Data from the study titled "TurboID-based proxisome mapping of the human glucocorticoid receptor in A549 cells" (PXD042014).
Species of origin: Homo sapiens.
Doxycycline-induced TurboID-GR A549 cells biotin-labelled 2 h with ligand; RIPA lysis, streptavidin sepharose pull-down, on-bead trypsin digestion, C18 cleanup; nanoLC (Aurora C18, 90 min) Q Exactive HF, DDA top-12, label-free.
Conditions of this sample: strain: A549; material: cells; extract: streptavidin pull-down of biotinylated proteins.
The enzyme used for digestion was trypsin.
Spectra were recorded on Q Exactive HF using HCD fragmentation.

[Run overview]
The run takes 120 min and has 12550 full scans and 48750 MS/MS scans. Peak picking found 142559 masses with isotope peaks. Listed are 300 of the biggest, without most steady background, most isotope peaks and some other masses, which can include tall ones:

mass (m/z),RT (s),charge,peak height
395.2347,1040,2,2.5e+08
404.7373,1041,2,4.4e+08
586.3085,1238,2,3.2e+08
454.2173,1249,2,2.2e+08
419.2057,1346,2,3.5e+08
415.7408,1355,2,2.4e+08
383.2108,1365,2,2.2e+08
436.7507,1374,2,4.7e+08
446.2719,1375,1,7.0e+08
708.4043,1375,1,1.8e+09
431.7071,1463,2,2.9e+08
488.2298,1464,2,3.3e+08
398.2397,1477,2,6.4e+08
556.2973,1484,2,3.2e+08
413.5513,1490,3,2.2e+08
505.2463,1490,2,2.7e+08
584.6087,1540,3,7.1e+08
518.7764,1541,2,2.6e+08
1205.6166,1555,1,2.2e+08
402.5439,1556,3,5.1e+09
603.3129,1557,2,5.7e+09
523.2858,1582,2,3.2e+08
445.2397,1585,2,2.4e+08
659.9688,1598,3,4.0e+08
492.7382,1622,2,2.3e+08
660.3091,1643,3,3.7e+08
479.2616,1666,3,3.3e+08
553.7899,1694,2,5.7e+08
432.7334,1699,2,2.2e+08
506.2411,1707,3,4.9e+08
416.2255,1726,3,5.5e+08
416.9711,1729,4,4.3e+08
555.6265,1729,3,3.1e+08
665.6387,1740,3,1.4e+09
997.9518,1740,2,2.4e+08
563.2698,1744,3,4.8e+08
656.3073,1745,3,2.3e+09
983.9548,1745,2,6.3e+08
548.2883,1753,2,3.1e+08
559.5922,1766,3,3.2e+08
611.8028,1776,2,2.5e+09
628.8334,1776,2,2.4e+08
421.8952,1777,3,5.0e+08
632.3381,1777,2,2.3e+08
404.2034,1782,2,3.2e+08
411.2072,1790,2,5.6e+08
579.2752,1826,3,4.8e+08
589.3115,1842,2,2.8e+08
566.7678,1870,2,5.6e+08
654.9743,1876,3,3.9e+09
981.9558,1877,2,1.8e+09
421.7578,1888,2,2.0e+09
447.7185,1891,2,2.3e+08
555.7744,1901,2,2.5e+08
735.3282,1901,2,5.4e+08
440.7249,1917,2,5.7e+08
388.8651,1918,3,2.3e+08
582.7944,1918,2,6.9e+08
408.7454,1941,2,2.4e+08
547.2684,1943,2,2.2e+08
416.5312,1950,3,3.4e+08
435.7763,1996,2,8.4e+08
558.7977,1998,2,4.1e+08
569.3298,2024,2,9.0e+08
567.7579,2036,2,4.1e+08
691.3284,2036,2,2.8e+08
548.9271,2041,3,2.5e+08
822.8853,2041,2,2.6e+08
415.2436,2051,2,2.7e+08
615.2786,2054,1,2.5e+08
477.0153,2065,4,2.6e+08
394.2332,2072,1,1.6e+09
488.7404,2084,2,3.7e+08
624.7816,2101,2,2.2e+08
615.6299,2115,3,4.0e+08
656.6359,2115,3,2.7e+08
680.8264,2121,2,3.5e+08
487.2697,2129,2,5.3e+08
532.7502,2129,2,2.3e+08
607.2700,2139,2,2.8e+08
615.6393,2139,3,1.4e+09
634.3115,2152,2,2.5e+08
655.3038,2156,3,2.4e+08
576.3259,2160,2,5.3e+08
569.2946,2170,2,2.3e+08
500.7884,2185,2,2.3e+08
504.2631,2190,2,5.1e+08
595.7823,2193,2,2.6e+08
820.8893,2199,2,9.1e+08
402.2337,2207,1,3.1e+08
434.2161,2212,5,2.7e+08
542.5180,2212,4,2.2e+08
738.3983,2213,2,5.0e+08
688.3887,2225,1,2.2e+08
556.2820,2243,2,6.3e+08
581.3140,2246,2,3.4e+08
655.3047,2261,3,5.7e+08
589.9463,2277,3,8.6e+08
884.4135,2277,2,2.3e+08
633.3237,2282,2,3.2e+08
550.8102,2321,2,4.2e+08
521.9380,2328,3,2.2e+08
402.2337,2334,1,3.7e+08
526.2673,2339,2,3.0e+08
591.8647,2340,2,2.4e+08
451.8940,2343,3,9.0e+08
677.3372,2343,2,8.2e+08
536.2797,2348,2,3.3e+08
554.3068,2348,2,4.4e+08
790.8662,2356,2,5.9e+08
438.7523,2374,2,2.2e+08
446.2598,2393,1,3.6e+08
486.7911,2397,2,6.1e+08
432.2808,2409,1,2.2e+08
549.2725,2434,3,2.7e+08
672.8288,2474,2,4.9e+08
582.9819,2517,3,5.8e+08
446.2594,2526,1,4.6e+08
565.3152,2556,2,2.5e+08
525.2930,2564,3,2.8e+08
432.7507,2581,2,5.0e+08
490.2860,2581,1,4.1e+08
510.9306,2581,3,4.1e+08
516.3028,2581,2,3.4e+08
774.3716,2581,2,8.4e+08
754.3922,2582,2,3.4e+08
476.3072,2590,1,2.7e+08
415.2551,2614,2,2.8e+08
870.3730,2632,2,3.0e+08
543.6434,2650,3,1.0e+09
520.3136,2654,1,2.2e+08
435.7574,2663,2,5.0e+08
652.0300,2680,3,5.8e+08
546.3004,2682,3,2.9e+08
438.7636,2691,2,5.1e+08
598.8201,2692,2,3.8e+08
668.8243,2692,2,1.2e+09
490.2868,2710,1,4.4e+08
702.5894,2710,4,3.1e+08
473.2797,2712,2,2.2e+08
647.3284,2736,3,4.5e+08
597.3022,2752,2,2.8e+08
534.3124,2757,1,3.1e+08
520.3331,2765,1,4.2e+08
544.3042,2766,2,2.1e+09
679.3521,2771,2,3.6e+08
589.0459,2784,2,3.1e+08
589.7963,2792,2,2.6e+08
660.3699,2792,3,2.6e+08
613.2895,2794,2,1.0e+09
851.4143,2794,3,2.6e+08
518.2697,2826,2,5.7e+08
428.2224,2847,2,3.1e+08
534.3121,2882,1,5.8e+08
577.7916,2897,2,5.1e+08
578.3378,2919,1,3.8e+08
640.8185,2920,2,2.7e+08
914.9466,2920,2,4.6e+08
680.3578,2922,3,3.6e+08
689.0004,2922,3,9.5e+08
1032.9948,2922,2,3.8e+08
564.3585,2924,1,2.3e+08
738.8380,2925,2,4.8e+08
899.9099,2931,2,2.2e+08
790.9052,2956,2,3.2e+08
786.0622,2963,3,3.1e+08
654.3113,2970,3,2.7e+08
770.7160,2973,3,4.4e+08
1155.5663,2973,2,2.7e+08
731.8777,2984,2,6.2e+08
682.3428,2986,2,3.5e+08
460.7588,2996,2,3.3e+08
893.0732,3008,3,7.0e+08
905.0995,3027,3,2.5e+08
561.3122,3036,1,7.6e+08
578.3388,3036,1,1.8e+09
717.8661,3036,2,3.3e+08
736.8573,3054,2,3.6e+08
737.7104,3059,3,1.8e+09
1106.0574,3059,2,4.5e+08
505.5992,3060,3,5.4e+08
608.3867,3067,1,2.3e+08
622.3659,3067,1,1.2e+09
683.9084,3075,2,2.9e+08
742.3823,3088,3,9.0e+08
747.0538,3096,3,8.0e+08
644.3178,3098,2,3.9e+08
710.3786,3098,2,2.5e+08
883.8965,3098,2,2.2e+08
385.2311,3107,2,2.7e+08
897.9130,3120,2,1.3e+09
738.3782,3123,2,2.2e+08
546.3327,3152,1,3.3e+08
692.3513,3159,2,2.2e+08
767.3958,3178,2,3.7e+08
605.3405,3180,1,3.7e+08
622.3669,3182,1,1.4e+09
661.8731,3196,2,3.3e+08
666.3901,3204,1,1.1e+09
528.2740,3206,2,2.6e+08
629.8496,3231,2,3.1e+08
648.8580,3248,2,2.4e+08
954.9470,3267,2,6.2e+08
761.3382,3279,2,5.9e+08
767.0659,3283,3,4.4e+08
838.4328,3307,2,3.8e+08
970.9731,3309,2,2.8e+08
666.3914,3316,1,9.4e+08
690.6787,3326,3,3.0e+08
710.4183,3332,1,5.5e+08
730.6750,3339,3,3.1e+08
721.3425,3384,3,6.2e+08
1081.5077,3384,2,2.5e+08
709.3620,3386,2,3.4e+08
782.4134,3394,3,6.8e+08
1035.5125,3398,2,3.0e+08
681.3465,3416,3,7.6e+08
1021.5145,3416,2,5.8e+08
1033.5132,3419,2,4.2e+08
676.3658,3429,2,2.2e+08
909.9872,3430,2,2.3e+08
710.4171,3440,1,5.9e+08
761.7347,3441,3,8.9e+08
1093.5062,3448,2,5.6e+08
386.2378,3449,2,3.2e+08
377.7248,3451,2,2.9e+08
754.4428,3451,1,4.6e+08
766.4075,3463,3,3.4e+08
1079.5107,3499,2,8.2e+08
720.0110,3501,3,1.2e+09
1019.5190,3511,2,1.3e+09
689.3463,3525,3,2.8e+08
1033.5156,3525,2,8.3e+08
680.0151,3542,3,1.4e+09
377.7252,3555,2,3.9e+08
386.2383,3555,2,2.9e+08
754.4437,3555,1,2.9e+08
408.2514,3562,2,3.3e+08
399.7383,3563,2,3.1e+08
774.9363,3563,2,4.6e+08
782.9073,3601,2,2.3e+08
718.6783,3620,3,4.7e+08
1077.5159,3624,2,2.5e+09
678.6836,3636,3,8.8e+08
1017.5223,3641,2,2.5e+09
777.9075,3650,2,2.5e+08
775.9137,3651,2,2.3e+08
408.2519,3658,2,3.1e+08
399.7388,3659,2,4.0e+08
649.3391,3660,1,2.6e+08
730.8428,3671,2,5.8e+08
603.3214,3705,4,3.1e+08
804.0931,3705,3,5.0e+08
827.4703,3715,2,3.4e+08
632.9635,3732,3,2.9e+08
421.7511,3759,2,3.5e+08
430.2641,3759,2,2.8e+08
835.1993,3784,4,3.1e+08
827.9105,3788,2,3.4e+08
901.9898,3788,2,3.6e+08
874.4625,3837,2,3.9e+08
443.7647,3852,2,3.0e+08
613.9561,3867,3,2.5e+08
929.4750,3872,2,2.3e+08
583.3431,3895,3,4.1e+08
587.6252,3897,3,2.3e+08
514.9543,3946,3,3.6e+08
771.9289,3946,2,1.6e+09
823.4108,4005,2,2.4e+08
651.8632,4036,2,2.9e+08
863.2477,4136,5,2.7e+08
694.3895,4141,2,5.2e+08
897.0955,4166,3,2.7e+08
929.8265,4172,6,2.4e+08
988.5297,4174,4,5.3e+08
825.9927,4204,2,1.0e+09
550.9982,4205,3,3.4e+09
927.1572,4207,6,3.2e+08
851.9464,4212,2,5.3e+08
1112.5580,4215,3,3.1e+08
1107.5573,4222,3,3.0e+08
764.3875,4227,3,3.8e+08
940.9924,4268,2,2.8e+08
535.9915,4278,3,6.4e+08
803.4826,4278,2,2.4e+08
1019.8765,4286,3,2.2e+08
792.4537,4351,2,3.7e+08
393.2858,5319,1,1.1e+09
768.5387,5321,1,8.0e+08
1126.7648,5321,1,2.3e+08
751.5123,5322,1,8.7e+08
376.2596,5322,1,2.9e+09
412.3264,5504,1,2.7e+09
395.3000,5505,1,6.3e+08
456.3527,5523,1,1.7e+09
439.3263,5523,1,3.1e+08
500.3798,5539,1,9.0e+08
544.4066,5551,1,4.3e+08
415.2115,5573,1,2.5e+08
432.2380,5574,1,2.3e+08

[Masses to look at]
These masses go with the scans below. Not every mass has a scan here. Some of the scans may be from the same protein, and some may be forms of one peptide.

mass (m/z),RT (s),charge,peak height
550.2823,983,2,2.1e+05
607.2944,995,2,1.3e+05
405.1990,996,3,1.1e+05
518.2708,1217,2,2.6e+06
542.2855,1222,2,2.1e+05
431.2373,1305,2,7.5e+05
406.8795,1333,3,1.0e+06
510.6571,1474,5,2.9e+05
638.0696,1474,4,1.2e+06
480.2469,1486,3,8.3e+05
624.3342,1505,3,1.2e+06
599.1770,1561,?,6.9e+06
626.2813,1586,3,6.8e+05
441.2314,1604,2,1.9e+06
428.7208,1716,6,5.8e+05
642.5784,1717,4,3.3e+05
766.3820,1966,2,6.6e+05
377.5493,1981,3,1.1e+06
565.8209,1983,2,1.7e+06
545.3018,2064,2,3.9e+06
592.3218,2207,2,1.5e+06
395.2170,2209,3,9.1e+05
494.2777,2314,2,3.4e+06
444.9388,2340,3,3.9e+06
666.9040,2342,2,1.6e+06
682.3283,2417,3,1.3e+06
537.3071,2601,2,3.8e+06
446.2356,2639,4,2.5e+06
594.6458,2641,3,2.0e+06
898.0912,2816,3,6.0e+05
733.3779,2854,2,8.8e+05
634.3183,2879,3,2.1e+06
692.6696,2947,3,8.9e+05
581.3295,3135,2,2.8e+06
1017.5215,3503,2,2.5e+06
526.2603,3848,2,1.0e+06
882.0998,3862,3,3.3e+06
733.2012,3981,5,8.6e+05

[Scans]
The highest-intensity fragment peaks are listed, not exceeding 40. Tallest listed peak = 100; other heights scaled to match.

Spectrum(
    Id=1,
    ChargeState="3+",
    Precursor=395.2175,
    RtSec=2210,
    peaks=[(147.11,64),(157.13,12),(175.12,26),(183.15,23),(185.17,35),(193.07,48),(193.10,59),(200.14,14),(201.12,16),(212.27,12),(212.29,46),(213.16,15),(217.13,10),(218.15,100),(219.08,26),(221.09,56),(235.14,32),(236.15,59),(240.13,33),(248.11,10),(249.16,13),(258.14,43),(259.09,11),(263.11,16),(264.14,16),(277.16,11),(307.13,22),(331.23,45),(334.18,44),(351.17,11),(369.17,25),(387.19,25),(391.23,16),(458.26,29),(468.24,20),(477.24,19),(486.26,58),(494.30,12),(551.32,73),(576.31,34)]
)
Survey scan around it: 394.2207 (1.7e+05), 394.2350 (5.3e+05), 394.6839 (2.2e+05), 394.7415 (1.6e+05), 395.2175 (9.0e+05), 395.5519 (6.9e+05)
Putative peptide: KEEVFGYLAK (0.98)
Identified fragments: {"y1": 147.11, "int(GY-CO)": 193.10, "y2-H2O": 200.14, "y2-NH3": 201.12, "y2": 218.15, "int(GY)": 221.09, "b2-H2O": 240.13, "int(YL-CO)": 249.16, "b2": 258.14, "int(EE)": 259.09, "int(YL)": 277.16, "y3": 331.23, "int(GYL)": 334.18, "b3-H2O": 369.17, "b3": 387.19, "a4": 458.26, "b4-H2O": 468.24, "b4": 486.26, "y4": 494.30, "y5": 551.32}

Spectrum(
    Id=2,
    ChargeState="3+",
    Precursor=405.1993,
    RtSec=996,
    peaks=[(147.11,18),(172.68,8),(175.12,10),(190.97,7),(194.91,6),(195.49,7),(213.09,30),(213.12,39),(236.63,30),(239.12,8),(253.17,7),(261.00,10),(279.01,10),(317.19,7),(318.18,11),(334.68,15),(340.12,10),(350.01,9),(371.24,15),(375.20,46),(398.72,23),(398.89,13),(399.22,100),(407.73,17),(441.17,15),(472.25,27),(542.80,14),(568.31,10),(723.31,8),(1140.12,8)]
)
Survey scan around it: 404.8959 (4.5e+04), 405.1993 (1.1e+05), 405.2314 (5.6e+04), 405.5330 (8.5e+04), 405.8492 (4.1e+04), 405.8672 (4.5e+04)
Putative peptide: SDHTLTSPGGGGK (0.99)
Identified fragments: {"y1": 147.11, "y6^2+": 236.63, "y4": 318.18, "b3": 340.12, "y5": 375.20, "b4": 441.17, "y6": 472.25}

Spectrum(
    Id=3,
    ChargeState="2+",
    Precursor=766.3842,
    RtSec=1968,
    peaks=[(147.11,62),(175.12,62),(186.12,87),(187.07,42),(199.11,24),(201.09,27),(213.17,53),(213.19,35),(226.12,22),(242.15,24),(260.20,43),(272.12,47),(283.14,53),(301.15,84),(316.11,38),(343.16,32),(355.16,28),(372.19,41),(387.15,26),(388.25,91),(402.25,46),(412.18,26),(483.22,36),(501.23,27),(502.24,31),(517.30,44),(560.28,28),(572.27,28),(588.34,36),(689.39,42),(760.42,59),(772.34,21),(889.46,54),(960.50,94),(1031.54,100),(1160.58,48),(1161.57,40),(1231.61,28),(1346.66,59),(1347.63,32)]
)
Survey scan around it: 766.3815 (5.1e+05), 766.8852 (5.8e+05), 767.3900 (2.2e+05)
Putative peptide: GKDAEAAEATAEGALK (0.99)
Identified fragments: {"y1": 147.11, "b2": 186.12, "int(DA)": 187.07, "int(AE)": 201.09, "int(GAL)": 242.15, "y2": 260.20, "int(AEA)": 272.12, "b3-H2O": 283.14, "b3": 301.15, "int(DAE)": 316.11, "int(AEAA)": 343.16, "b4-NH3": 355.16, "b4": 372.19, "int(DAEA)": 387.15, "y4": 388.25, "b5-H2O": 483.22, "b5": 501.23, "y5": 517.30, "b6": 572.27, "y6": 588.34, "y7": 689.39, "y8": 760.42, "b8": 772.34, "y9": 889.46, "y10": 960.50, "y11": 1031.54, "y12": 1160.58, "y13": 1231.61}

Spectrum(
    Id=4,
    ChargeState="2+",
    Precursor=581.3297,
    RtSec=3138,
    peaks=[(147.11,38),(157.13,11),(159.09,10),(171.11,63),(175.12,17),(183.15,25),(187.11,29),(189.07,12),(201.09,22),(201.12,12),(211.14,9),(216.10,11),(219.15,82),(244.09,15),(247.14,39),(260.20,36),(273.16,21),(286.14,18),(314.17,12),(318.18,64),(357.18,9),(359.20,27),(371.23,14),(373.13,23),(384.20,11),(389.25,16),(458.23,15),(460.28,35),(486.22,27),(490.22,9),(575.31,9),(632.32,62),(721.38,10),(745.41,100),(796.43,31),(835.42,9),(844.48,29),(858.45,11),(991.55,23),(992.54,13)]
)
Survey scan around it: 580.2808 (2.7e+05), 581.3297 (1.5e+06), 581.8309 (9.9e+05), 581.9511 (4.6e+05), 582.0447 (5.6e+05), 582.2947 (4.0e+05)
Putative peptide: AVFVLGDAELK (0.99)
Identified fragments: {"y1": 147.11, "b2": 171.11, "int(AE)": 201.09, "int(VF-CO)": 219.15, "int(GDA)": 244.09, "int(VF)": 247.14, "y2": 260.20, "int(LGD)": 286.14, "int(AEL)": 314.17, "b3": 318.18, "int(LGDA)": 357.18, "y3-H2O": 371.23, "int(GDAE)": 373.13, "y4": 460.28, "y5": 575.31, "y6": 632.32, "y7": 745.41, "y8": 844.48, "y9": 991.55}

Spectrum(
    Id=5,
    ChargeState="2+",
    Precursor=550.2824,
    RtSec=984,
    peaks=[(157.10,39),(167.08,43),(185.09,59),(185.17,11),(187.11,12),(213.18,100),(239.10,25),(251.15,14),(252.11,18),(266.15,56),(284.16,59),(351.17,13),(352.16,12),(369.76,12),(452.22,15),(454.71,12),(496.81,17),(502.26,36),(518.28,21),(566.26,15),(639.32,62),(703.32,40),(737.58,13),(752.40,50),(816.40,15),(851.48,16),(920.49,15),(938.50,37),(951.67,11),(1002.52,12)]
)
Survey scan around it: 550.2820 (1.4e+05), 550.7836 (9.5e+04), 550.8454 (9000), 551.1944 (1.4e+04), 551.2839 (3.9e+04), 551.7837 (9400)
Putative peptide: PSVLHNTGM[Oxidation]K (0.99)
Identified fragments: {"a2": 157.10, "b2-H2O": 167.08, "b2": 185.09, "int(SV)": 187.11, "int(HN)": 252.11, "b3-H2O": 266.15, "b3": 284.16, "y3": 351.17, "y6^2+": 352.16, "y4": 452.22, "y5-CH4SO": 502.26, "p-CH4SO^2+": 518.28, "y5": 566.26, "y6-CH4SO": 639.32, "y6": 703.32, "y7-CH4SO": 752.40, "y7": 816.40, "y8-CH4SO": 851.48, "y9-CH4SO": 938.50}

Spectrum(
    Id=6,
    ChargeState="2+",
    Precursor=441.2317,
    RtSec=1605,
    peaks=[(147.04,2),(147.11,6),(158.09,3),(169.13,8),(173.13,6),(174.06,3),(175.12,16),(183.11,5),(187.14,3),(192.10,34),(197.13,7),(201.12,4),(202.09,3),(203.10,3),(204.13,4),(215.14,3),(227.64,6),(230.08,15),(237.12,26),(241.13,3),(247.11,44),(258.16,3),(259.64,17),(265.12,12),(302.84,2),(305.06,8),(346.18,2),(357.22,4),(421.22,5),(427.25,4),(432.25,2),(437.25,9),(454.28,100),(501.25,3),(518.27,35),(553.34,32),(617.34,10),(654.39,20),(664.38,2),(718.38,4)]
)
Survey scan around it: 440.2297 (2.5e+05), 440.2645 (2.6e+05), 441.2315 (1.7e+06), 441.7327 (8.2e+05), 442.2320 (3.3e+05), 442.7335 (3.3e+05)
Putative peptide: YTVPVM[Oxidation]R (0.99)
Identified fragments: {"y1-NH3": 158.09, "y1": 175.12, "y4-CH4SO^2+": 227.64, "a2": 237.12, "b2-H2O": 247.11, "y2-CH4SO": 258.16, "y4^2+": 259.64, "b2": 265.12, "b3-H2O": 346.18, "y3-CH4SO": 357.22, "y3": 421.22, "y4-CH4SO": 454.28, "y4-NH3": 501.25, "y4": 518.27, "y5-CH4SO": 553.34, "y5": 617.34, "y6-CH4SO": 654.39, "y6": 718.38}

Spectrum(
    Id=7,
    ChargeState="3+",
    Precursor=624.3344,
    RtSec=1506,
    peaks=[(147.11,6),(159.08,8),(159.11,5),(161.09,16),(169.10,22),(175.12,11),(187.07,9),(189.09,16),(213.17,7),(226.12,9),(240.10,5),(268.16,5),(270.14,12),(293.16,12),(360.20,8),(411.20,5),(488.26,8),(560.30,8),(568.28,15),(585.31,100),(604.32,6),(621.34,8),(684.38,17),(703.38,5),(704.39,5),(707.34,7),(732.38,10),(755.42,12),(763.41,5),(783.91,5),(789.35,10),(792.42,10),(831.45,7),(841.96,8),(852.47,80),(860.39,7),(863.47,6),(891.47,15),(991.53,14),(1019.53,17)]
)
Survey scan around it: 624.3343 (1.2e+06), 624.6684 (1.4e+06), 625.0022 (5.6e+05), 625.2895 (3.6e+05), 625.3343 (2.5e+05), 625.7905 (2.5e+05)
Putative peptide: TSVYR[Dimethyl]QQQPAVPQGQR (0.85)
Identified fragments: {"a2": 161.09, "int(PA)": 169.10, "y1": 175.12, "b2": 189.09, "int(QP)": 226.12, "int(PAV)": 268.16, "b3-H2O": 270.14, "y5^2+": 293.16, "y3": 360.20, "int(PQGQ)": 411.20, "y4": 488.26, "y5-NH3": 568.28, "y5": 585.31, "int(YR[Dimethyl]QQ)": 604.32, "y6": 684.38, "y7": 755.42, "b6": 763.41, "y13-NH3^2+": 783.91, "y13^2+": 792.42, "y14^2+": 841.96, "y8": 852.47, "a7": 863.47, "b7": 891.47, "a8": 991.53, "b8": 1019.53}

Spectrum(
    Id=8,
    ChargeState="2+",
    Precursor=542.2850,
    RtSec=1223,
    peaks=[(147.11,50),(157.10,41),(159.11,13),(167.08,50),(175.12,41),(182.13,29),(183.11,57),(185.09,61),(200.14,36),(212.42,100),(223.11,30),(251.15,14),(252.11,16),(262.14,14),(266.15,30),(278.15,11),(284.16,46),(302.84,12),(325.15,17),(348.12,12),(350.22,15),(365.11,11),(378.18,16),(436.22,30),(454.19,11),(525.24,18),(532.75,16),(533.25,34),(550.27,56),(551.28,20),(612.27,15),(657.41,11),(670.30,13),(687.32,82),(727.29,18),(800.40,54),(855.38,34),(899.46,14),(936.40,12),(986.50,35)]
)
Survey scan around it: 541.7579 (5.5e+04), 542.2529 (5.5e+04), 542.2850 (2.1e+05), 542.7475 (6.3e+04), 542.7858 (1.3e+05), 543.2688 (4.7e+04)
Against scan 5, this peptide measures about 15.99 Da lighter. Recurring here: that scan's b2 and b3. Shifted by that mass: that scan's y4 to 436.22, y5 to 550.27, y6 to 687.32, y7 to 800.40.
Putative peptide: PSVLHNTGMK (0.99)
Identified fragments: {"y1": 147.11, "a2": 157.10, "b2-H2O": 167.08, "b2": 185.09, "int(LH)": 251.15, "int(HN)": 252.11, "b3-H2O": 266.15, "y2": 278.15, "b3": 284.16, "int(VLH)": 350.22, "y4": 436.22, "y5-NH3": 533.25, "y5": 550.27, "y6-NH3": 670.30, "y6": 687.32, "y7": 800.40, "y8": 899.46, "y9": 986.50}

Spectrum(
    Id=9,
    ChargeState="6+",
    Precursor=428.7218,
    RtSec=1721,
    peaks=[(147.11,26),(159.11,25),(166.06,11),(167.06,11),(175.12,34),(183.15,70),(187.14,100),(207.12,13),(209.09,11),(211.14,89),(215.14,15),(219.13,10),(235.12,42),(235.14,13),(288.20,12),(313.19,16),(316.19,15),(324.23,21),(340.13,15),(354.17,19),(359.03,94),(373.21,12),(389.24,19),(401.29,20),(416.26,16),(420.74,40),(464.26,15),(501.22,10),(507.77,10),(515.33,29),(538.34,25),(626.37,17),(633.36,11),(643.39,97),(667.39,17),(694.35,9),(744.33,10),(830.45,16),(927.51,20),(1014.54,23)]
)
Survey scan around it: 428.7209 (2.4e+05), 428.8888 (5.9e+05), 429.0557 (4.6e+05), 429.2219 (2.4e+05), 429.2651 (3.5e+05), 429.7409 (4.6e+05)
Putative peptide: SPHSTVPEHHPHPISPYEHLLR (0.90)
Identified fragments: {"y1": 175.12, "y2": 288.20, "y3": 401.29, "y7^2+": 464.26, "y8^2+": 507.77, "y4": 538.34, "y5": 667.39, "y6": 830.45, "y7": 927.51, "y8": 1014.54}

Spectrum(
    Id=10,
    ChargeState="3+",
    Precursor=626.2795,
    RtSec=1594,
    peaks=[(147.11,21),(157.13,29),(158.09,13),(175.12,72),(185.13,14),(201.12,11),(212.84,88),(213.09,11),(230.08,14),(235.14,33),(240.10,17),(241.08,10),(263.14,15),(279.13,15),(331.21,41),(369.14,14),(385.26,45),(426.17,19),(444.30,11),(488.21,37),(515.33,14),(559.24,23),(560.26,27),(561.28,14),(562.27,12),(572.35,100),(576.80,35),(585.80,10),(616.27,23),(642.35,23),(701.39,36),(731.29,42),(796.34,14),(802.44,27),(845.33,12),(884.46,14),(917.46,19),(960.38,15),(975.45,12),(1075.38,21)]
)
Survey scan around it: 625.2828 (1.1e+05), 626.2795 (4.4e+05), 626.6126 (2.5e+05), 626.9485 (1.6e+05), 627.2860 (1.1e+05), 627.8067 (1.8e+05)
Putative peptide: SREDAGDNDDTEGAIGVR (0.99)
Identified fragments: {"int(AI-CO)": 157.13, "y1-NH3": 158.09, "y1": 175.12, "int(AI)": 185.13, "int(DN)": 230.08, "y3": 331.21, "y4": 444.30, "b4": 488.21, "y5": 515.33, "b5": 559.24, "y6": 572.35, "b6": 616.27, "y7": 701.39, "b7": 731.29, "y8": 802.44, "b8": 845.33, "y9": 917.46, "b9": 960.38, "b10": 1075.38}

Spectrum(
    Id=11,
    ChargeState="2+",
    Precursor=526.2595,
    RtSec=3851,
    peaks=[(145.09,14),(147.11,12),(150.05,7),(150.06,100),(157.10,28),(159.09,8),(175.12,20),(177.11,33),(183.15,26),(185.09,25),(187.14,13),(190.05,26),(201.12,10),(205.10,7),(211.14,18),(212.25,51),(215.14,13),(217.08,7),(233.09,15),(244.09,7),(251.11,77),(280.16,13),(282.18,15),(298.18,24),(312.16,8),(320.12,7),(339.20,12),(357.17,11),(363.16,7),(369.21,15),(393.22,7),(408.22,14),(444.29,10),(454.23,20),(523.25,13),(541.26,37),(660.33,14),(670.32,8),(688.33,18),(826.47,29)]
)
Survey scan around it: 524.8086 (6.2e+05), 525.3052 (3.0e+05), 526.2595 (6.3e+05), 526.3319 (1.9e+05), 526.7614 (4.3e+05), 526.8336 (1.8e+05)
Putative peptide: SPLAGDFITM (0.99)
Identified fragments: {"y1": 150.06, "a2": 157.10, "int(PL-CO)": 183.15, "b2": 185.09, "int(IT-CO)": 187.14, "int(PL)": 211.14, "int(IT)": 215.14, "y2-H2O": 233.09, "int(AGD)": 244.09, "y2": 251.11, "b3-H2O": 280.16, "int(PLA)": 282.18, "b3": 298.18, "int(GDF)": 320.12, "int(PLAG)": 339.20, "int(LAGD)": 357.17, "b4": 369.21, "b5-H2O": 408.22, "int(PLAGD)": 454.23, "b6-H2O": 523.25, "b6": 541.26, "a7": 660.33, "b7-H2O": 670.32, "b7": 688.33}

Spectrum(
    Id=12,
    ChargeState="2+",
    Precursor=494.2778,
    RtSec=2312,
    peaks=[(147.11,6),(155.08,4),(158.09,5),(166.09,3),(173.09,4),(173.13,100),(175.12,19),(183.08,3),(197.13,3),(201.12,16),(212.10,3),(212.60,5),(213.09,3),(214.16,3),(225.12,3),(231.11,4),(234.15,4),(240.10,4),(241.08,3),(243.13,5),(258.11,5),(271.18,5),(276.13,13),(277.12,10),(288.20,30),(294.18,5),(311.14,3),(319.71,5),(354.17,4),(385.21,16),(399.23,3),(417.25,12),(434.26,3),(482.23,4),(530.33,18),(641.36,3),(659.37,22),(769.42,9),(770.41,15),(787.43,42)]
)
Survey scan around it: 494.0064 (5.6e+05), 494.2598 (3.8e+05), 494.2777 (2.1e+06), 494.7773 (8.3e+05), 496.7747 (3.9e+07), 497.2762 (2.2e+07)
Putative peptide: SIQELELR (0.99)
Identified fragments: {"y1-NH3": 158.09, "a2": 173.13, "y1": 175.12, "b2": 201.12, "int(EL-H2O)": 225.12, "int(QE-H2O)": 240.10, "int(EL)": 243.13, "int(QE)": 258.11, "y2-NH3": 271.18, "y2": 288.20, "y6-H2O^2+": 385.21, "y3-H2O": 399.23, "y3": 417.25, "y4": 530.33, "y5-H2O": 641.36, "y5": 659.37, "y6-H2O": 769.42, "y6-NH3": 770.41, "y6": 787.43}

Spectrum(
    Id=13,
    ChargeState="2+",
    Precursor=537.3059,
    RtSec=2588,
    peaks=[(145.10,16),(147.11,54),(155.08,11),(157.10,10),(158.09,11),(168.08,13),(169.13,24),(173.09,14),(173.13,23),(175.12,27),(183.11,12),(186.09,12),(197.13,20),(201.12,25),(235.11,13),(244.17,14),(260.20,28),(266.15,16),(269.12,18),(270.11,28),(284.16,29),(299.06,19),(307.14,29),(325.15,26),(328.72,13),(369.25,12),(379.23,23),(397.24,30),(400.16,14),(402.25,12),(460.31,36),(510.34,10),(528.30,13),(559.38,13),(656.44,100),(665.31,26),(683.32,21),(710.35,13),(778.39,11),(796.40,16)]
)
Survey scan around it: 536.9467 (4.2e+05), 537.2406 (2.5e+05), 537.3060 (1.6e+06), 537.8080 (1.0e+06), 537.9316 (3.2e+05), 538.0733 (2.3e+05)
Putative peptide: QGTMPVSLLK (0.99)
Identified fragments: {"y1": 147.11, "a2": 158.09, "b2-H2O": 168.08, "int(PV-CO)": 169.13, "int(SL-CO)": 173.13, "int(SL-H2O)": 183.11, "b2": 186.09, "int(PV)": 197.13, "int(SL)": 201.12, "y2": 260.20, "int(PVS-H2O)": 266.15, "b3-H2O": 269.12, "b3-NH3": 270.11, "int(PVS)": 284.16, "y6^2+": 328.72, "int(PVSL)": 397.24, "b4-H2O": 400.16, "y4": 460.31, "p-H2O^2+": 528.30, "y5": 559.38, "y6": 656.44, "b7-H2O": 683.32, "b8-H2O": 796.40}

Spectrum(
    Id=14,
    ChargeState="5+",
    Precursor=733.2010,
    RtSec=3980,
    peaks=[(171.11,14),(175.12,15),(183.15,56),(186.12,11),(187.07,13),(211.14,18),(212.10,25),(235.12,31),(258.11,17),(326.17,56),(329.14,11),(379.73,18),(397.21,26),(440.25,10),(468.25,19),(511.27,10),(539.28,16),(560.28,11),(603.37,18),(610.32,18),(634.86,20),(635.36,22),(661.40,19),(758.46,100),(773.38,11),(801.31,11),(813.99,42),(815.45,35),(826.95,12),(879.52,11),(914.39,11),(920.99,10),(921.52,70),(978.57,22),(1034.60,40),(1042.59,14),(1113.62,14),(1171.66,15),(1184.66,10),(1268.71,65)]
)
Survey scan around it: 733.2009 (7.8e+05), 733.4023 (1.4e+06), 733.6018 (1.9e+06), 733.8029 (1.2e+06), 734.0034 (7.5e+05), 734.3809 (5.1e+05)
Putative peptide: GIPLDAAAAYYLPR[Dimethyl]HLAPNPTYPHLYPPYLIR (0.30)
Identified fragments: {"b2": 171.11, "y1": 175.12, "int(IP-CO)": 183.15, "int(DA)": 187.07, "int(IP)": 211.14, "int(PN)": 212.10, "int(PH)": 235.12, "int(DAA)": 258.11, "int(PLD)": 326.17, "int(DAAA)": 329.14, "y6^2+": 379.73, "int(PLDA)": 397.21, "int(PLDAA)": 468.25, "int(PLDAAA)": 539.28, "int(PR[Dimethyl]HLA)": 603.37, "y10^2+": 634.86, "y10^2+ isotope": 635.36, "y5": 661.40, "y6": 758.46, "y13^2+": 815.45, "y15^2+": 920.99, "y7": 921.52, "y8": 1034.60, "y9": 1171.66, "y10": 1268.71}

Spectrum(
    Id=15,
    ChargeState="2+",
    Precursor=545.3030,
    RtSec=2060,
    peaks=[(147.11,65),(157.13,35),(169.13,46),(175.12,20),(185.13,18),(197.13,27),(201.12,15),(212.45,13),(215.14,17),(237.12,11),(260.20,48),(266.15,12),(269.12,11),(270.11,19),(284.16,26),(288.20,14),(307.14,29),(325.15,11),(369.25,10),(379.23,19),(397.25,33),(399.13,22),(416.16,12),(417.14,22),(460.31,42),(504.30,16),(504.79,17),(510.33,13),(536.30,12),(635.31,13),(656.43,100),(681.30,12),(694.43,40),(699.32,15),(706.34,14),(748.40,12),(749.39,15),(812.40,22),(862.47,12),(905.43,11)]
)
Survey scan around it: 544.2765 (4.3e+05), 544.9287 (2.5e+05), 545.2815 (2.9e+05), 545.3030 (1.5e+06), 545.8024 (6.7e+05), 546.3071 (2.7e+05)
Relative to scan 13, this peptide measures about 15.99 Da heavier. Recurring here: scan 13's y1, y2, y4 and y6.
Putative peptide: QGTM[Oxidation]PVSLLK (0.90)
Identified fragments: {"y1": 147.11, "y2": 260.20, "int(PVS-H2O)": 266.15, "b3-H2O": 269.12, "b3-NH3": 270.11, "int(PVS)": 284.16, "int(PVSL)": 397.25, "b4-H2O": 416.16, "b4-NH3": 417.14, "y4": 460.31, "int(PVSLL)": 510.33, "p-H2O^2+": 536.30, "y6": 656.43, "b7-H2O": 699.32, "b8-H2O": 812.40}

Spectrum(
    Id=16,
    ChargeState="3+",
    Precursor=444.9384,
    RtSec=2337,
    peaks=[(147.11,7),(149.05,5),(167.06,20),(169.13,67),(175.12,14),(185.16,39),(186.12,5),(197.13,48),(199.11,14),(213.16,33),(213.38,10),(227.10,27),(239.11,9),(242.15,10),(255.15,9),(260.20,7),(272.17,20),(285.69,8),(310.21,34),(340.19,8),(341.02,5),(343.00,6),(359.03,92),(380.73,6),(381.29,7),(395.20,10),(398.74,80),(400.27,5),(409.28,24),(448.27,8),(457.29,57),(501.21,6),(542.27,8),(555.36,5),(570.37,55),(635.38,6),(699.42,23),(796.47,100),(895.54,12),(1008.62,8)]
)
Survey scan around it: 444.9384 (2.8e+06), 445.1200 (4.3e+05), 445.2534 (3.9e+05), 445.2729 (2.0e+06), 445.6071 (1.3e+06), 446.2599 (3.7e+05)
Putative peptide: GAPVIVPELGKPR (0.99)
Identified fragments: {"int(PV-CO)": 169.13, "y1": 175.12, "int(VI-CO)": 185.16, "int(GK)": 186.12, "int(PV)": 197.13, "int(PE-CO)": 199.11, "int(VI)": 213.16, "int(PE)": 227.10, "y2-NH3": 255.15, "y2": 272.17, "y5^2+": 285.69, "int(PVI)": 310.21, "int(PEL)": 340.19, "y7^2+": 398.74, "y3": 400.27, "int(PVIV)": 409.28, "y8^2+": 448.27, "y4": 457.29, "y5": 570.37, "int(PVIVPE)": 635.38, "y6": 699.42, "y7": 796.47, "y8": 895.54, "y9": 1008.62}

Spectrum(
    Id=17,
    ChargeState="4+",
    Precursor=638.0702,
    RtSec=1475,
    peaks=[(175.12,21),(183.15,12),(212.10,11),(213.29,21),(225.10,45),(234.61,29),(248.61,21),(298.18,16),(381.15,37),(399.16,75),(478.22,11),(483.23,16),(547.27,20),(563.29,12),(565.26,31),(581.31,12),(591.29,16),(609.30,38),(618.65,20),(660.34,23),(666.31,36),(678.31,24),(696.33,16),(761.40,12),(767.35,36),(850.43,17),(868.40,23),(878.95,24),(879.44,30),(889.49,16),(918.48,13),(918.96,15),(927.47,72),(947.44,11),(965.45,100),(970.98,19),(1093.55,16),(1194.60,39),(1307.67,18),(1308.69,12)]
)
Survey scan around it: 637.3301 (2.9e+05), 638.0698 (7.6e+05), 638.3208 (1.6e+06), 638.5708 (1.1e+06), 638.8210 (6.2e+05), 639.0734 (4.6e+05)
Putative peptide: HSSSPLSPGGPTHLTKPTTTSSSER (0.99)
Identified fragments: {"y1": 175.12, "int(PGG)": 212.10, "b2": 225.10, "b5^2+": 248.61, "int(SPL)": 298.18, "b4-H2O": 381.15, "b4": 399.16, "y9^2+": 483.23, "int(PGGPTH)": 547.27, "y5": 565.26, "a6": 581.31, "b6-H2O": 591.29, "b6": 609.30, "y18^3+": 618.65, "y6": 666.31, "b7": 696.33, "y7": 767.35, "y16^2+": 850.43, "y8": 868.40, "y17^2+": 878.95, "y17^2+ isotope": 879.44, "y18-NH3^2+": 918.96, "y18^2+": 927.47, "y9-H2O": 947.44, "y9": 965.45, "y19^2+": 970.98, "y10": 1093.55, "y11": 1194.60, "y12": 1307.67}

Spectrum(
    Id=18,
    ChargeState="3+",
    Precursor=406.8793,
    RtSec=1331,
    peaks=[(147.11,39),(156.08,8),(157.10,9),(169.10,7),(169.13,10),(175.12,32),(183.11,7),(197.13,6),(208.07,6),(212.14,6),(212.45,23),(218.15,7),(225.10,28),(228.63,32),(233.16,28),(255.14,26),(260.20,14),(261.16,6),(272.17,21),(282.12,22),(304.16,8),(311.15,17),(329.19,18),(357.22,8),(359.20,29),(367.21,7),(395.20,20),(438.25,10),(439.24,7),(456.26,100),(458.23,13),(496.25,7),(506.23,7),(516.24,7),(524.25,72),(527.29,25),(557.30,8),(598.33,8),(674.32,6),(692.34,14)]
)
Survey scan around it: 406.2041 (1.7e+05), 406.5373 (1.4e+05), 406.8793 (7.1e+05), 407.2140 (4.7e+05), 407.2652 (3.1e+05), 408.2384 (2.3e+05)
Putative peptide: SHGLEPAAPSPR (0.99)
Identified fragments: {"int(PA)": 169.10, "y1": 175.12, "b2": 225.10, "y4^2+": 228.63, "y2-NH3": 255.14, "y2": 272.17, "b3": 282.12, "b6^2+": 311.15, "y3": 359.20, "a4": 367.21, "b4": 395.20, "y4-H2O": 438.25, "y4": 456.26, "a5": 496.25, "b5-H2O": 506.23, "b5": 524.25, "y5": 527.29, "y6": 598.33, "b7-H2O": 674.32, "b7": 692.34}

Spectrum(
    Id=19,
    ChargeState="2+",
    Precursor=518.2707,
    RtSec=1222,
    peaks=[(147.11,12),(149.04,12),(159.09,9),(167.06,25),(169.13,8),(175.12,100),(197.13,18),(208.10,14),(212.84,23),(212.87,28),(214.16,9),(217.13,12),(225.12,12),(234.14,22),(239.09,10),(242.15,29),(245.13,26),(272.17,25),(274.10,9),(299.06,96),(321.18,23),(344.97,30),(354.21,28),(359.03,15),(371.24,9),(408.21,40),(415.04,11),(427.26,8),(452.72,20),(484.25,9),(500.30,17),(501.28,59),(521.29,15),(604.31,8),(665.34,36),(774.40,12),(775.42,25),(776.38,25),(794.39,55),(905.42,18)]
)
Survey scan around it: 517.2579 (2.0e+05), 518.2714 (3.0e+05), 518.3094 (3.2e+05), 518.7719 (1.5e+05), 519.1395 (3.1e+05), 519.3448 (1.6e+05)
Putative peptide: LQEGSLSSSK (0.99)
Identified fragments: {"y1": 147.11, "a2": 214.16, "b2-NH3": 225.12, "y2": 234.14, "b2": 242.15, "int(EGS)": 274.10, "y3": 321.18, "y4": 408.21, "y9-H2O^2+": 452.72, "y5": 521.29, "y7": 665.34, "y8-H2O": 776.38, "y8": 794.39, "y9-NH3": 905.42}

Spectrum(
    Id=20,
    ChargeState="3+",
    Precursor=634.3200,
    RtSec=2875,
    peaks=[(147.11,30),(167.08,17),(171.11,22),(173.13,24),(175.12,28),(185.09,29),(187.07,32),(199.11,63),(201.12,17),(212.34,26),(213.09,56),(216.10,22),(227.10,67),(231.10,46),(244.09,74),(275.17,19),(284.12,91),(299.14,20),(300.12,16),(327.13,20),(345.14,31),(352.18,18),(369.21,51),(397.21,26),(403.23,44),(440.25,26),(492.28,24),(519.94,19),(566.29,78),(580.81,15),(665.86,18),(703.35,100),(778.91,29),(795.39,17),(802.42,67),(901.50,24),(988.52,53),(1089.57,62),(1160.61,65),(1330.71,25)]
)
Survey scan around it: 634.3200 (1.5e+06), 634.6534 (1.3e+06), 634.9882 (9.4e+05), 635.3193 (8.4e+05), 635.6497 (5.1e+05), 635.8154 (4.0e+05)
Putative peptide: GGETPEGLATSVVHYGAGAK (0.99)
Identified fragments: {"y1": 147.11, "int(GL)": 171.11, "int(GE)": 187.07, "int(TP)": 199.11, "y2-NH3": 201.12, "int(ET-H2O)": 213.09, "a3": 216.10, "int(PE)": 227.10, "int(ET)": 231.10, "b3": 244.09, "y3": 275.17, "int(PEG)": 284.12, "b4-H2O": 327.13, "b4": 345.14, "y7^2+": 352.18, "int(PEGL)": 397.21, "y5": 403.23, "y6": 566.29, "y12^2+": 580.81, "y14^2+": 665.86, "y7": 703.35, "y16^2+": 778.91, "y8": 802.42, "y9": 901.50, "y10": 988.52, "y11": 1089.57, "y12": 1160.61, "y14": 1330.71}

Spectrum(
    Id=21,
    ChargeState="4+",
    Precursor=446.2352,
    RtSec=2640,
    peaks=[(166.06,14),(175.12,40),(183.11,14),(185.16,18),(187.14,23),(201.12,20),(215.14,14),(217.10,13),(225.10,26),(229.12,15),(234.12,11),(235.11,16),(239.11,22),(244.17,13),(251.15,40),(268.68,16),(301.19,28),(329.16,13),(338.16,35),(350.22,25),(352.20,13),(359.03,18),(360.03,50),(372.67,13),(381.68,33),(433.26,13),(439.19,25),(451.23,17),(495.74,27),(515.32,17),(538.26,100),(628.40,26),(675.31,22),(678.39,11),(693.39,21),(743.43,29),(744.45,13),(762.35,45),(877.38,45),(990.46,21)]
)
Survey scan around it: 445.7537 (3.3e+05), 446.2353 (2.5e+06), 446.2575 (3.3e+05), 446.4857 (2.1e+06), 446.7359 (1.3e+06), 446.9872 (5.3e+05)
Putative peptide: VLHTLEVLDSHSFER (0.99)
Identified fragments: {"y1": 175.12, "a2": 185.16, "int(TL-CO)": 187.14, "int(EV-CO)": 201.12, "int(TL)": 215.14, "int(SF-H2O)": 217.10, "int(SH)": 225.10, "int(EV)": 229.12, "int(SF)": 235.11, "int(HT)": 239.11, "int(LH)": 251.15, "y5-H2O^2+": 329.16, "y5^2+": 338.16, "b3": 350.22, "int(LHT)": 352.20, "y6-H2O^2+": 372.67, "y6^2+": 381.68, "b4-H2O": 433.26, "y7^2+": 439.19, "y3": 451.23, "y8^2+": 495.74, "y4": 538.26, "b6": 693.39, "y6": 762.35, "y7": 877.38, "y8": 990.46}
Probably co-isolated: FDITIGPK, 2+, precursor 445.75. Ions: y2 244.17, y3 301.19, y5 515.32, y6 628.40, y7 743.43

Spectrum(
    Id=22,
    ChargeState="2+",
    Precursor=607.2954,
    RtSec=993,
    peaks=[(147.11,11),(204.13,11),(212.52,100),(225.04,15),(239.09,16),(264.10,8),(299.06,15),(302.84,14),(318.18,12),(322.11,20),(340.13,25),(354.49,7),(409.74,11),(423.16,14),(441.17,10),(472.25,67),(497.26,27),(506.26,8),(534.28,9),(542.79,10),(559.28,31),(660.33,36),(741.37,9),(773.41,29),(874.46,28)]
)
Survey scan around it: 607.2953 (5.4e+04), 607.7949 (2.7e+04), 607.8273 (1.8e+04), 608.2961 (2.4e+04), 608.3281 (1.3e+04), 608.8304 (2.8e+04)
The same neutral mass as scan 2, at another charge and at about the same time. Recurring here: that scan's b3, b4, y1, y4 and y6.
Putative peptide: SDHTLTSPGGGGK (0.99)
Identified fragments: {"y1": 147.11, "y2": 204.13, "y4": 318.18, "b3-H2O": 322.11, "b3": 340.13, "b4-H2O": 423.16, "b4": 441.17, "y6": 472.25, "y11-H2O^2+": 497.26, "y11^2+": 506.26, "y7": 559.28, "y8": 660.33, "y9": 773.41, "y10": 874.46}

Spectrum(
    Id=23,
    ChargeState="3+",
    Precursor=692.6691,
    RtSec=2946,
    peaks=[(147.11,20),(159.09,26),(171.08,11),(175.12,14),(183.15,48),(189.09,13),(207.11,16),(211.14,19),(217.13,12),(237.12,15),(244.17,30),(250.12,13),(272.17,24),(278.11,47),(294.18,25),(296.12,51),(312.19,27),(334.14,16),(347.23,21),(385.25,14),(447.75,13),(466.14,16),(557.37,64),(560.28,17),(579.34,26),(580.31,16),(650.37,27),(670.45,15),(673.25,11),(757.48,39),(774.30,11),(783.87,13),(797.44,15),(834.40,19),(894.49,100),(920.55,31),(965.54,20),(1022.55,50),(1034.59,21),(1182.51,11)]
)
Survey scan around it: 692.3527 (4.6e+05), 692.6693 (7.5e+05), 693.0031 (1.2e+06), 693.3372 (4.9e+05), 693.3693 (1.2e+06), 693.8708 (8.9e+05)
Putative peptide: [Gln->pyro-Glu]-QSPLTYEDHGAPFAGHLPR (0.99)
Identified fragments: {"a2": 171.08, "y1": 175.12, "int(PL-CO)": 183.15, "int(PL)": 211.14, "y2": 272.17, "b3-H2O": 278.11, "int(PLT-H2O)": 294.18, "b3": 296.12, "int(PLT)": 312.19, "y3": 385.25, "y8^2+": 447.75, "y5": 579.34, "y11^2+": 580.31, "y6": 650.37, "y14^2+": 783.87, "y7": 797.44, "y15^2+": 834.40, "y8": 894.49, "y9": 965.54, "y10": 1022.55, "b11": 1182.51}

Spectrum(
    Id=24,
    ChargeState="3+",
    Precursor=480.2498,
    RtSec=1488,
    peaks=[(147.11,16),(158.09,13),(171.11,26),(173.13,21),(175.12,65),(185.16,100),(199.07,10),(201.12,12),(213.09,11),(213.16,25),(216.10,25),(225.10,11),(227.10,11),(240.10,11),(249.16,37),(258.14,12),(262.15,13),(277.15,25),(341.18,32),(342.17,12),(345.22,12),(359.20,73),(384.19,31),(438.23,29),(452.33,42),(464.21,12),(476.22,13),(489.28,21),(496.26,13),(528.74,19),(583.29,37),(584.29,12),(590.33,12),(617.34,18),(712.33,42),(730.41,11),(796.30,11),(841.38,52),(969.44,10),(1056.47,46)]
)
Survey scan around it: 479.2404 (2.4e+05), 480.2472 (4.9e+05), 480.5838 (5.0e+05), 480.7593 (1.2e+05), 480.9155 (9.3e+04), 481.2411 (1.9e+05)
Putative peptide: VIGISQEESHPSR (0.99)
Identified fragments: {"y1-NH3": 158.09, "int(IG)": 171.11, "int(IS-CO)": 173.13, "y1": 175.12, "a2": 185.16, "int(IS)": 201.12, "b2": 213.16, "int(SQ)": 216.10, "int(SH)": 225.10, "int(GIS)": 258.14, "y2": 262.15, "y3-NH3": 342.17, "y3": 359.20, "y8-H2O^2+": 476.22, "y4": 496.26, "y9^2+": 528.74, "y5": 583.29, "y6": 712.33, "y7": 841.38, "y8": 969.44, "y9": 1056.47}

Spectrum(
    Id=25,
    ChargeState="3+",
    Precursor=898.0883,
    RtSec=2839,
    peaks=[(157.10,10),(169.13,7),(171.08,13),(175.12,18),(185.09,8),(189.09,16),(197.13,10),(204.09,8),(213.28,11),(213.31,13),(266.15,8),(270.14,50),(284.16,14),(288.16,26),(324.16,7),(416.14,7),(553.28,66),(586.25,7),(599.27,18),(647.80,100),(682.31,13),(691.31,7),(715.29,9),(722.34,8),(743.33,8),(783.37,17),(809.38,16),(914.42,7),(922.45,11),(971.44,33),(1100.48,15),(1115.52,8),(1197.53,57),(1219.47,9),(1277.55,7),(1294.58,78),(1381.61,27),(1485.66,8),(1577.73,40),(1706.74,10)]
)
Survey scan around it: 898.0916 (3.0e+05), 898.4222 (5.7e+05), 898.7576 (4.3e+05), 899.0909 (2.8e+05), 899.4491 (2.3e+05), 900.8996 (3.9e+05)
Putative peptide: TSVLGGGEDGIEPVSPPEGMTEPGHSR (0.90)
Identified fragments: {"int(SP-CO)": 157.10, "int(PV-CO)": 169.13, "b2-H2O": 171.08, "y1": 175.12, "int(SP)": 185.09, "b2": 189.09, "int(PV)": 197.13, "int(PVS-H2O)": 266.15, "b3-H2O": 270.14, "int(PVS)": 284.16, "b3": 288.16, "int(PPE)": 324.16, "y5": 553.28, "y11^2+": 599.27, "y12^2+": 647.80, "y13-H2O^2+": 682.31, "y13^2+": 691.31, "y7": 783.37, "y8": 914.42, "y9": 971.44, "y10": 1100.48, "b12": 1115.52, "y11": 1197.53, "y12-NH3": 1277.55, "y12": 1294.58, "y13": 1381.61, "y15": 1577.73}

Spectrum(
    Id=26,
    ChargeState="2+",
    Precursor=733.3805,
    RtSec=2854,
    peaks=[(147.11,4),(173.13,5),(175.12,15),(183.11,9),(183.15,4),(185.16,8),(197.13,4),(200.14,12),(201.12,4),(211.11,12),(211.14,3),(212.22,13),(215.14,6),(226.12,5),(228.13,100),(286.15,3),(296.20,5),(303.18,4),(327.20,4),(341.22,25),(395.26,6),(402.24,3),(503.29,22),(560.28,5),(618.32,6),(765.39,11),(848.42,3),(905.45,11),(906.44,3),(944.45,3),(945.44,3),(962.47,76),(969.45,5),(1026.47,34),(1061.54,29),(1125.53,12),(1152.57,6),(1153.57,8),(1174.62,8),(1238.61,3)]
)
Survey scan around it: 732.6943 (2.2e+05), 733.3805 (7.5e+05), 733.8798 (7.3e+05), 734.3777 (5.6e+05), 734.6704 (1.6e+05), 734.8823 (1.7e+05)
Putative peptide: LNLVGGM[Oxidation]FDTVQR (0.99)
Identified fragments: {"int(TV-CO)": 173.13, "y1": 175.12, "int(TV-H2O)": 183.11, "a2": 200.14, "int(TV)": 201.12, "b2-NH3": 211.11, "b2": 228.13, "y2-NH3": 286.15, "y2": 303.18, "int(NLV)": 327.20, "b3": 341.22, "y3": 402.24, "y4": 503.29, "y5": 618.32, "y6": 765.39, "y7-CH4SO": 848.42, "y8-CH4SO": 905.45, "b9-H2O": 945.44, "y9-CH4SO": 962.47, "y8": 969.45, "y9": 1026.47, "y10-CH4SO": 1061.54, "y10": 1125.53, "y11-CH4SO": 1174.62, "y11": 1238.61}

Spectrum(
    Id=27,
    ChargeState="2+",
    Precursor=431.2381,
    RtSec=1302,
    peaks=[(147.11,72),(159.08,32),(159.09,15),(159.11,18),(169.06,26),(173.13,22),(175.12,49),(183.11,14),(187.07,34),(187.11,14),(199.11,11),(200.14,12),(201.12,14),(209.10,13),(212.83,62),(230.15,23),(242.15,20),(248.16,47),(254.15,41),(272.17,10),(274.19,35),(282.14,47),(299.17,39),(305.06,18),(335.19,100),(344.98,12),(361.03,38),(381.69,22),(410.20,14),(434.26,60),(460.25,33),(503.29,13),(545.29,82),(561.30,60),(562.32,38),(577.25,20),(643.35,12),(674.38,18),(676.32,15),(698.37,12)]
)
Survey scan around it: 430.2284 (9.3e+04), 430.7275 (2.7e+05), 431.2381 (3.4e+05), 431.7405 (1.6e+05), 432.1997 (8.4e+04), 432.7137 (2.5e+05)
Putative peptide: EGLQVSTK (0.99)
Identified fragments: {"y1": 147.11, "a2": 159.08, "int(VS-CO)": 159.11, "b2-H2O": 169.06, "b2": 187.07, "int(VS)": 187.11, "y2-H2O": 230.15, "int(LQ)": 242.15, "y2": 248.16, "b3-H2O": 282.14, "int(GLQ)": 299.17, "y3": 335.19, "b4-H2O": 410.20, "y4": 434.26, "y5-NH3": 545.29, "y5": 562.32}

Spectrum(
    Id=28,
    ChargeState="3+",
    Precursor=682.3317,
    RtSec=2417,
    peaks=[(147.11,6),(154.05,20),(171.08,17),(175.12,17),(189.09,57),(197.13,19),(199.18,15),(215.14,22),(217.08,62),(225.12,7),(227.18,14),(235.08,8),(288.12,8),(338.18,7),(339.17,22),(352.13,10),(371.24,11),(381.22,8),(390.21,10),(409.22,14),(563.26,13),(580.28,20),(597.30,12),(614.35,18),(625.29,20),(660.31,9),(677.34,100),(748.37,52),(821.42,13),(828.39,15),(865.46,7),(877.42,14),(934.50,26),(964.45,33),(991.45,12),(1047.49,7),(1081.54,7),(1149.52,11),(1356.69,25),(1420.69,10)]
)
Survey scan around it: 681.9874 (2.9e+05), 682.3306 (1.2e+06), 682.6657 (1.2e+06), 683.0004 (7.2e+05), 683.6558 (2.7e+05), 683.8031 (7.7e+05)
Putative peptide: SEASLHPVLM[Oxidation]SEAPW[Trp->Kynurenin]NTR (0.90)
Identified fragments: {"y1": 175.12, "a2": 189.09, "int(PV)": 197.13, "b2": 217.08, "int(M[Oxidation]S)": 235.08, "b3": 288.12, "int(SLH)": 338.18, "y5^2+": 339.17, "y3": 390.21, "int(ASLH)": 409.22, "y4-NH3": 563.26, "y4": 580.28, "a6": 597.30, "b6": 625.29, "y5-NH3": 660.31, "y5": 677.34, "y6": 748.37, "b8": 821.42, "b15^2+": 828.39, "y7": 877.42, "b9": 934.50, "y8": 964.45, "b10": 1081.54, "y12-CH4SO": 1356.69, "y12": 1420.69}

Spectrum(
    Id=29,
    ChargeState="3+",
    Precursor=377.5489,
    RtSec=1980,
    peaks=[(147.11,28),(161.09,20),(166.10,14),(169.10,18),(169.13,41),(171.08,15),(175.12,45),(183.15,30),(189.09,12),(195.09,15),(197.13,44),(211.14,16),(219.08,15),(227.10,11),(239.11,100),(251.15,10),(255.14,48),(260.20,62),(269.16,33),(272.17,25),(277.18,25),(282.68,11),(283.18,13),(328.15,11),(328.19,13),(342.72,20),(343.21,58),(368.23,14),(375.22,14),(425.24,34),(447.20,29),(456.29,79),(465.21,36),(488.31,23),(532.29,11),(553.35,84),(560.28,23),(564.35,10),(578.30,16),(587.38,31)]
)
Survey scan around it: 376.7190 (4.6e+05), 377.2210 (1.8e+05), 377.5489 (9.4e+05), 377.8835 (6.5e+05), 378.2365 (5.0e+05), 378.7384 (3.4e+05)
Putative peptide: HTPELPLAPR (0.99)
Identified fragments: {"int(AP)": 169.10, "y1": 175.12, "int(LP-CO)": 183.15, "int(LP)": 211.14, "int(PE)": 227.10, "b2": 239.11, "y2-NH3": 255.14, "y2": 272.17, "y5^2+": 277.18, "int(TPE)": 328.15, "y3": 343.21, "b4-H2O": 447.20, "y4": 456.29, "b4": 465.21, "y5": 553.35, "b5-H2O": 560.28, "b5": 578.30}

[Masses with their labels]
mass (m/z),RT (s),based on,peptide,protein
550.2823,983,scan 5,PSVLHNTGM[Oxidation]K,NCOR2
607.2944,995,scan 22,SDHTLTSPGGGGK,NCOR2
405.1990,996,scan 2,SDHTLTSPGGGGK,NCOR2
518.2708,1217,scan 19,LQEGSLSSSK,NCOR2
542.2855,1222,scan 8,PSVLHNTGMK,NCOR2
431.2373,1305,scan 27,EGLQVSTK,MED12
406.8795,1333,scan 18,SHGLEPAAPSPR,PRR12
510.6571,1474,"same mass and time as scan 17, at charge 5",HSSSPLSPGGPTHLTKPTTTSSSER,NCOR2
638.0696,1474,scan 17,HSSSPLSPGGPTHLTKPTTTSSSER,NCOR2
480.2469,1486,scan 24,VIGISQEESHPSR,HIVEP1
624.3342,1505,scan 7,TSVYR[Dimethyl]QQQPAVPQGQR,MED12
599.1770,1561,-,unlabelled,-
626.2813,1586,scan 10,SREDAGDNDDTEGAIGVR,DDX47
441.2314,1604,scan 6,YTVPVM[Oxidation]R,MED12
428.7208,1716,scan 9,SPHSTVPEHHPHPISPYEHLLR,NCOR2
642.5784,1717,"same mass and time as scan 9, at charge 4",SPHSTVPEHHPHPISPYEHLLR,NCOR2
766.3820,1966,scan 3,GKDAEAAEATAEGALK,NCOR2
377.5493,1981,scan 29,HTPELPLAPR,NCOR2
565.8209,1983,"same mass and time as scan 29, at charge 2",HTPELPLAPR,NCOR2
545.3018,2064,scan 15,QGTM[Oxidation]PVSLLK,NUP43
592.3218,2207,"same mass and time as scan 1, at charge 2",KEEVFGYLAK,MED12
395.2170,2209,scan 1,KEEVFGYLAK,MED12
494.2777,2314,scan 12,SIQELELR,NCOR2 (or a close relative)
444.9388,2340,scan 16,GAPVIVPELGKPR,NCOR2
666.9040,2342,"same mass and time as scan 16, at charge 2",GAPVIVPELGKPR,NCOR2
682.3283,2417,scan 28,SEASLHPVLM[Oxidation]SEAPW[Trp->Kynurenin]NTR,ACTL6A
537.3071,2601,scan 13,QGTMPVSLLK,NUP43
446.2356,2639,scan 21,VLHTLEVLDSHSFER,MED12
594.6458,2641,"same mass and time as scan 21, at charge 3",VLHTLEVLDSHSFER,MED12
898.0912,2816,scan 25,TSVLGGGEDGIEPVSPPEGMTEPGHSR,NCOR2
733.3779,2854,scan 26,LNLVGGM[Oxidation]FDTVQR,MED12 (or a close relative)
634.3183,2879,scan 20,GGETPEGLATSVVHYGAGAK,PRR12
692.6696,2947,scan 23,[Gln->pyro-Glu]-QSPLTYEDHGAPFAGHLPR,NCOR2
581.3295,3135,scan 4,AVFVLGDAELK,MED12
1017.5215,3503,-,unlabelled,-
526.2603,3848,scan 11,SPLAGDFITM,ACTL6A
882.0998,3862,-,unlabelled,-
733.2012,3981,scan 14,GIPLDAAAAYYLPR[Dimethyl]HLAPNPTYPHLYPPYLIR (only a guess),"NCOR2, if the peptide is right"

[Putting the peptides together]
- Scans 1, 4, 6, 7, 21, 26 and 27: 7 peptides of Mediator of RNA polymerase II transcription subunit 12 (MED12, Q93074). These scans cover residues 139-155, 456-470, 1226-1236, 1537-1549, 1675-1682 and 1895-1910 of its 2177 residues. 1 of the peptides could also come from a close relative.
- Scans 2, 3, 5, 8, 9, 12, 16, 17, 19, 22, 23, 25 and 29: 11 peptides of Nuclear receptor corepressor 2 (NCOR2, Q9Y618). These scans cover residues 877-892, 1435-1444, 1525-1556, 1569-1578, 1595-1616, 1772-1796, 1872-1881, 2029-2036, 2209-2235 and 2387-2399 of its 2514 residues. 1 of the peptides could also come from a close relative. Scan 14 may belong here too.
- Scans 11 and 28: 2 peptides of Actin-like protein 6A (ACTL6A, O96019). These scans cover residues 113-130 and 195-204 of its 429 residues.
- Scans 18 and 20: 2 peptides of Proline-rich protein 12 (PRR12, Q9ULL5). These scans cover residues 735-754 and 856-867 of its 2036 residues.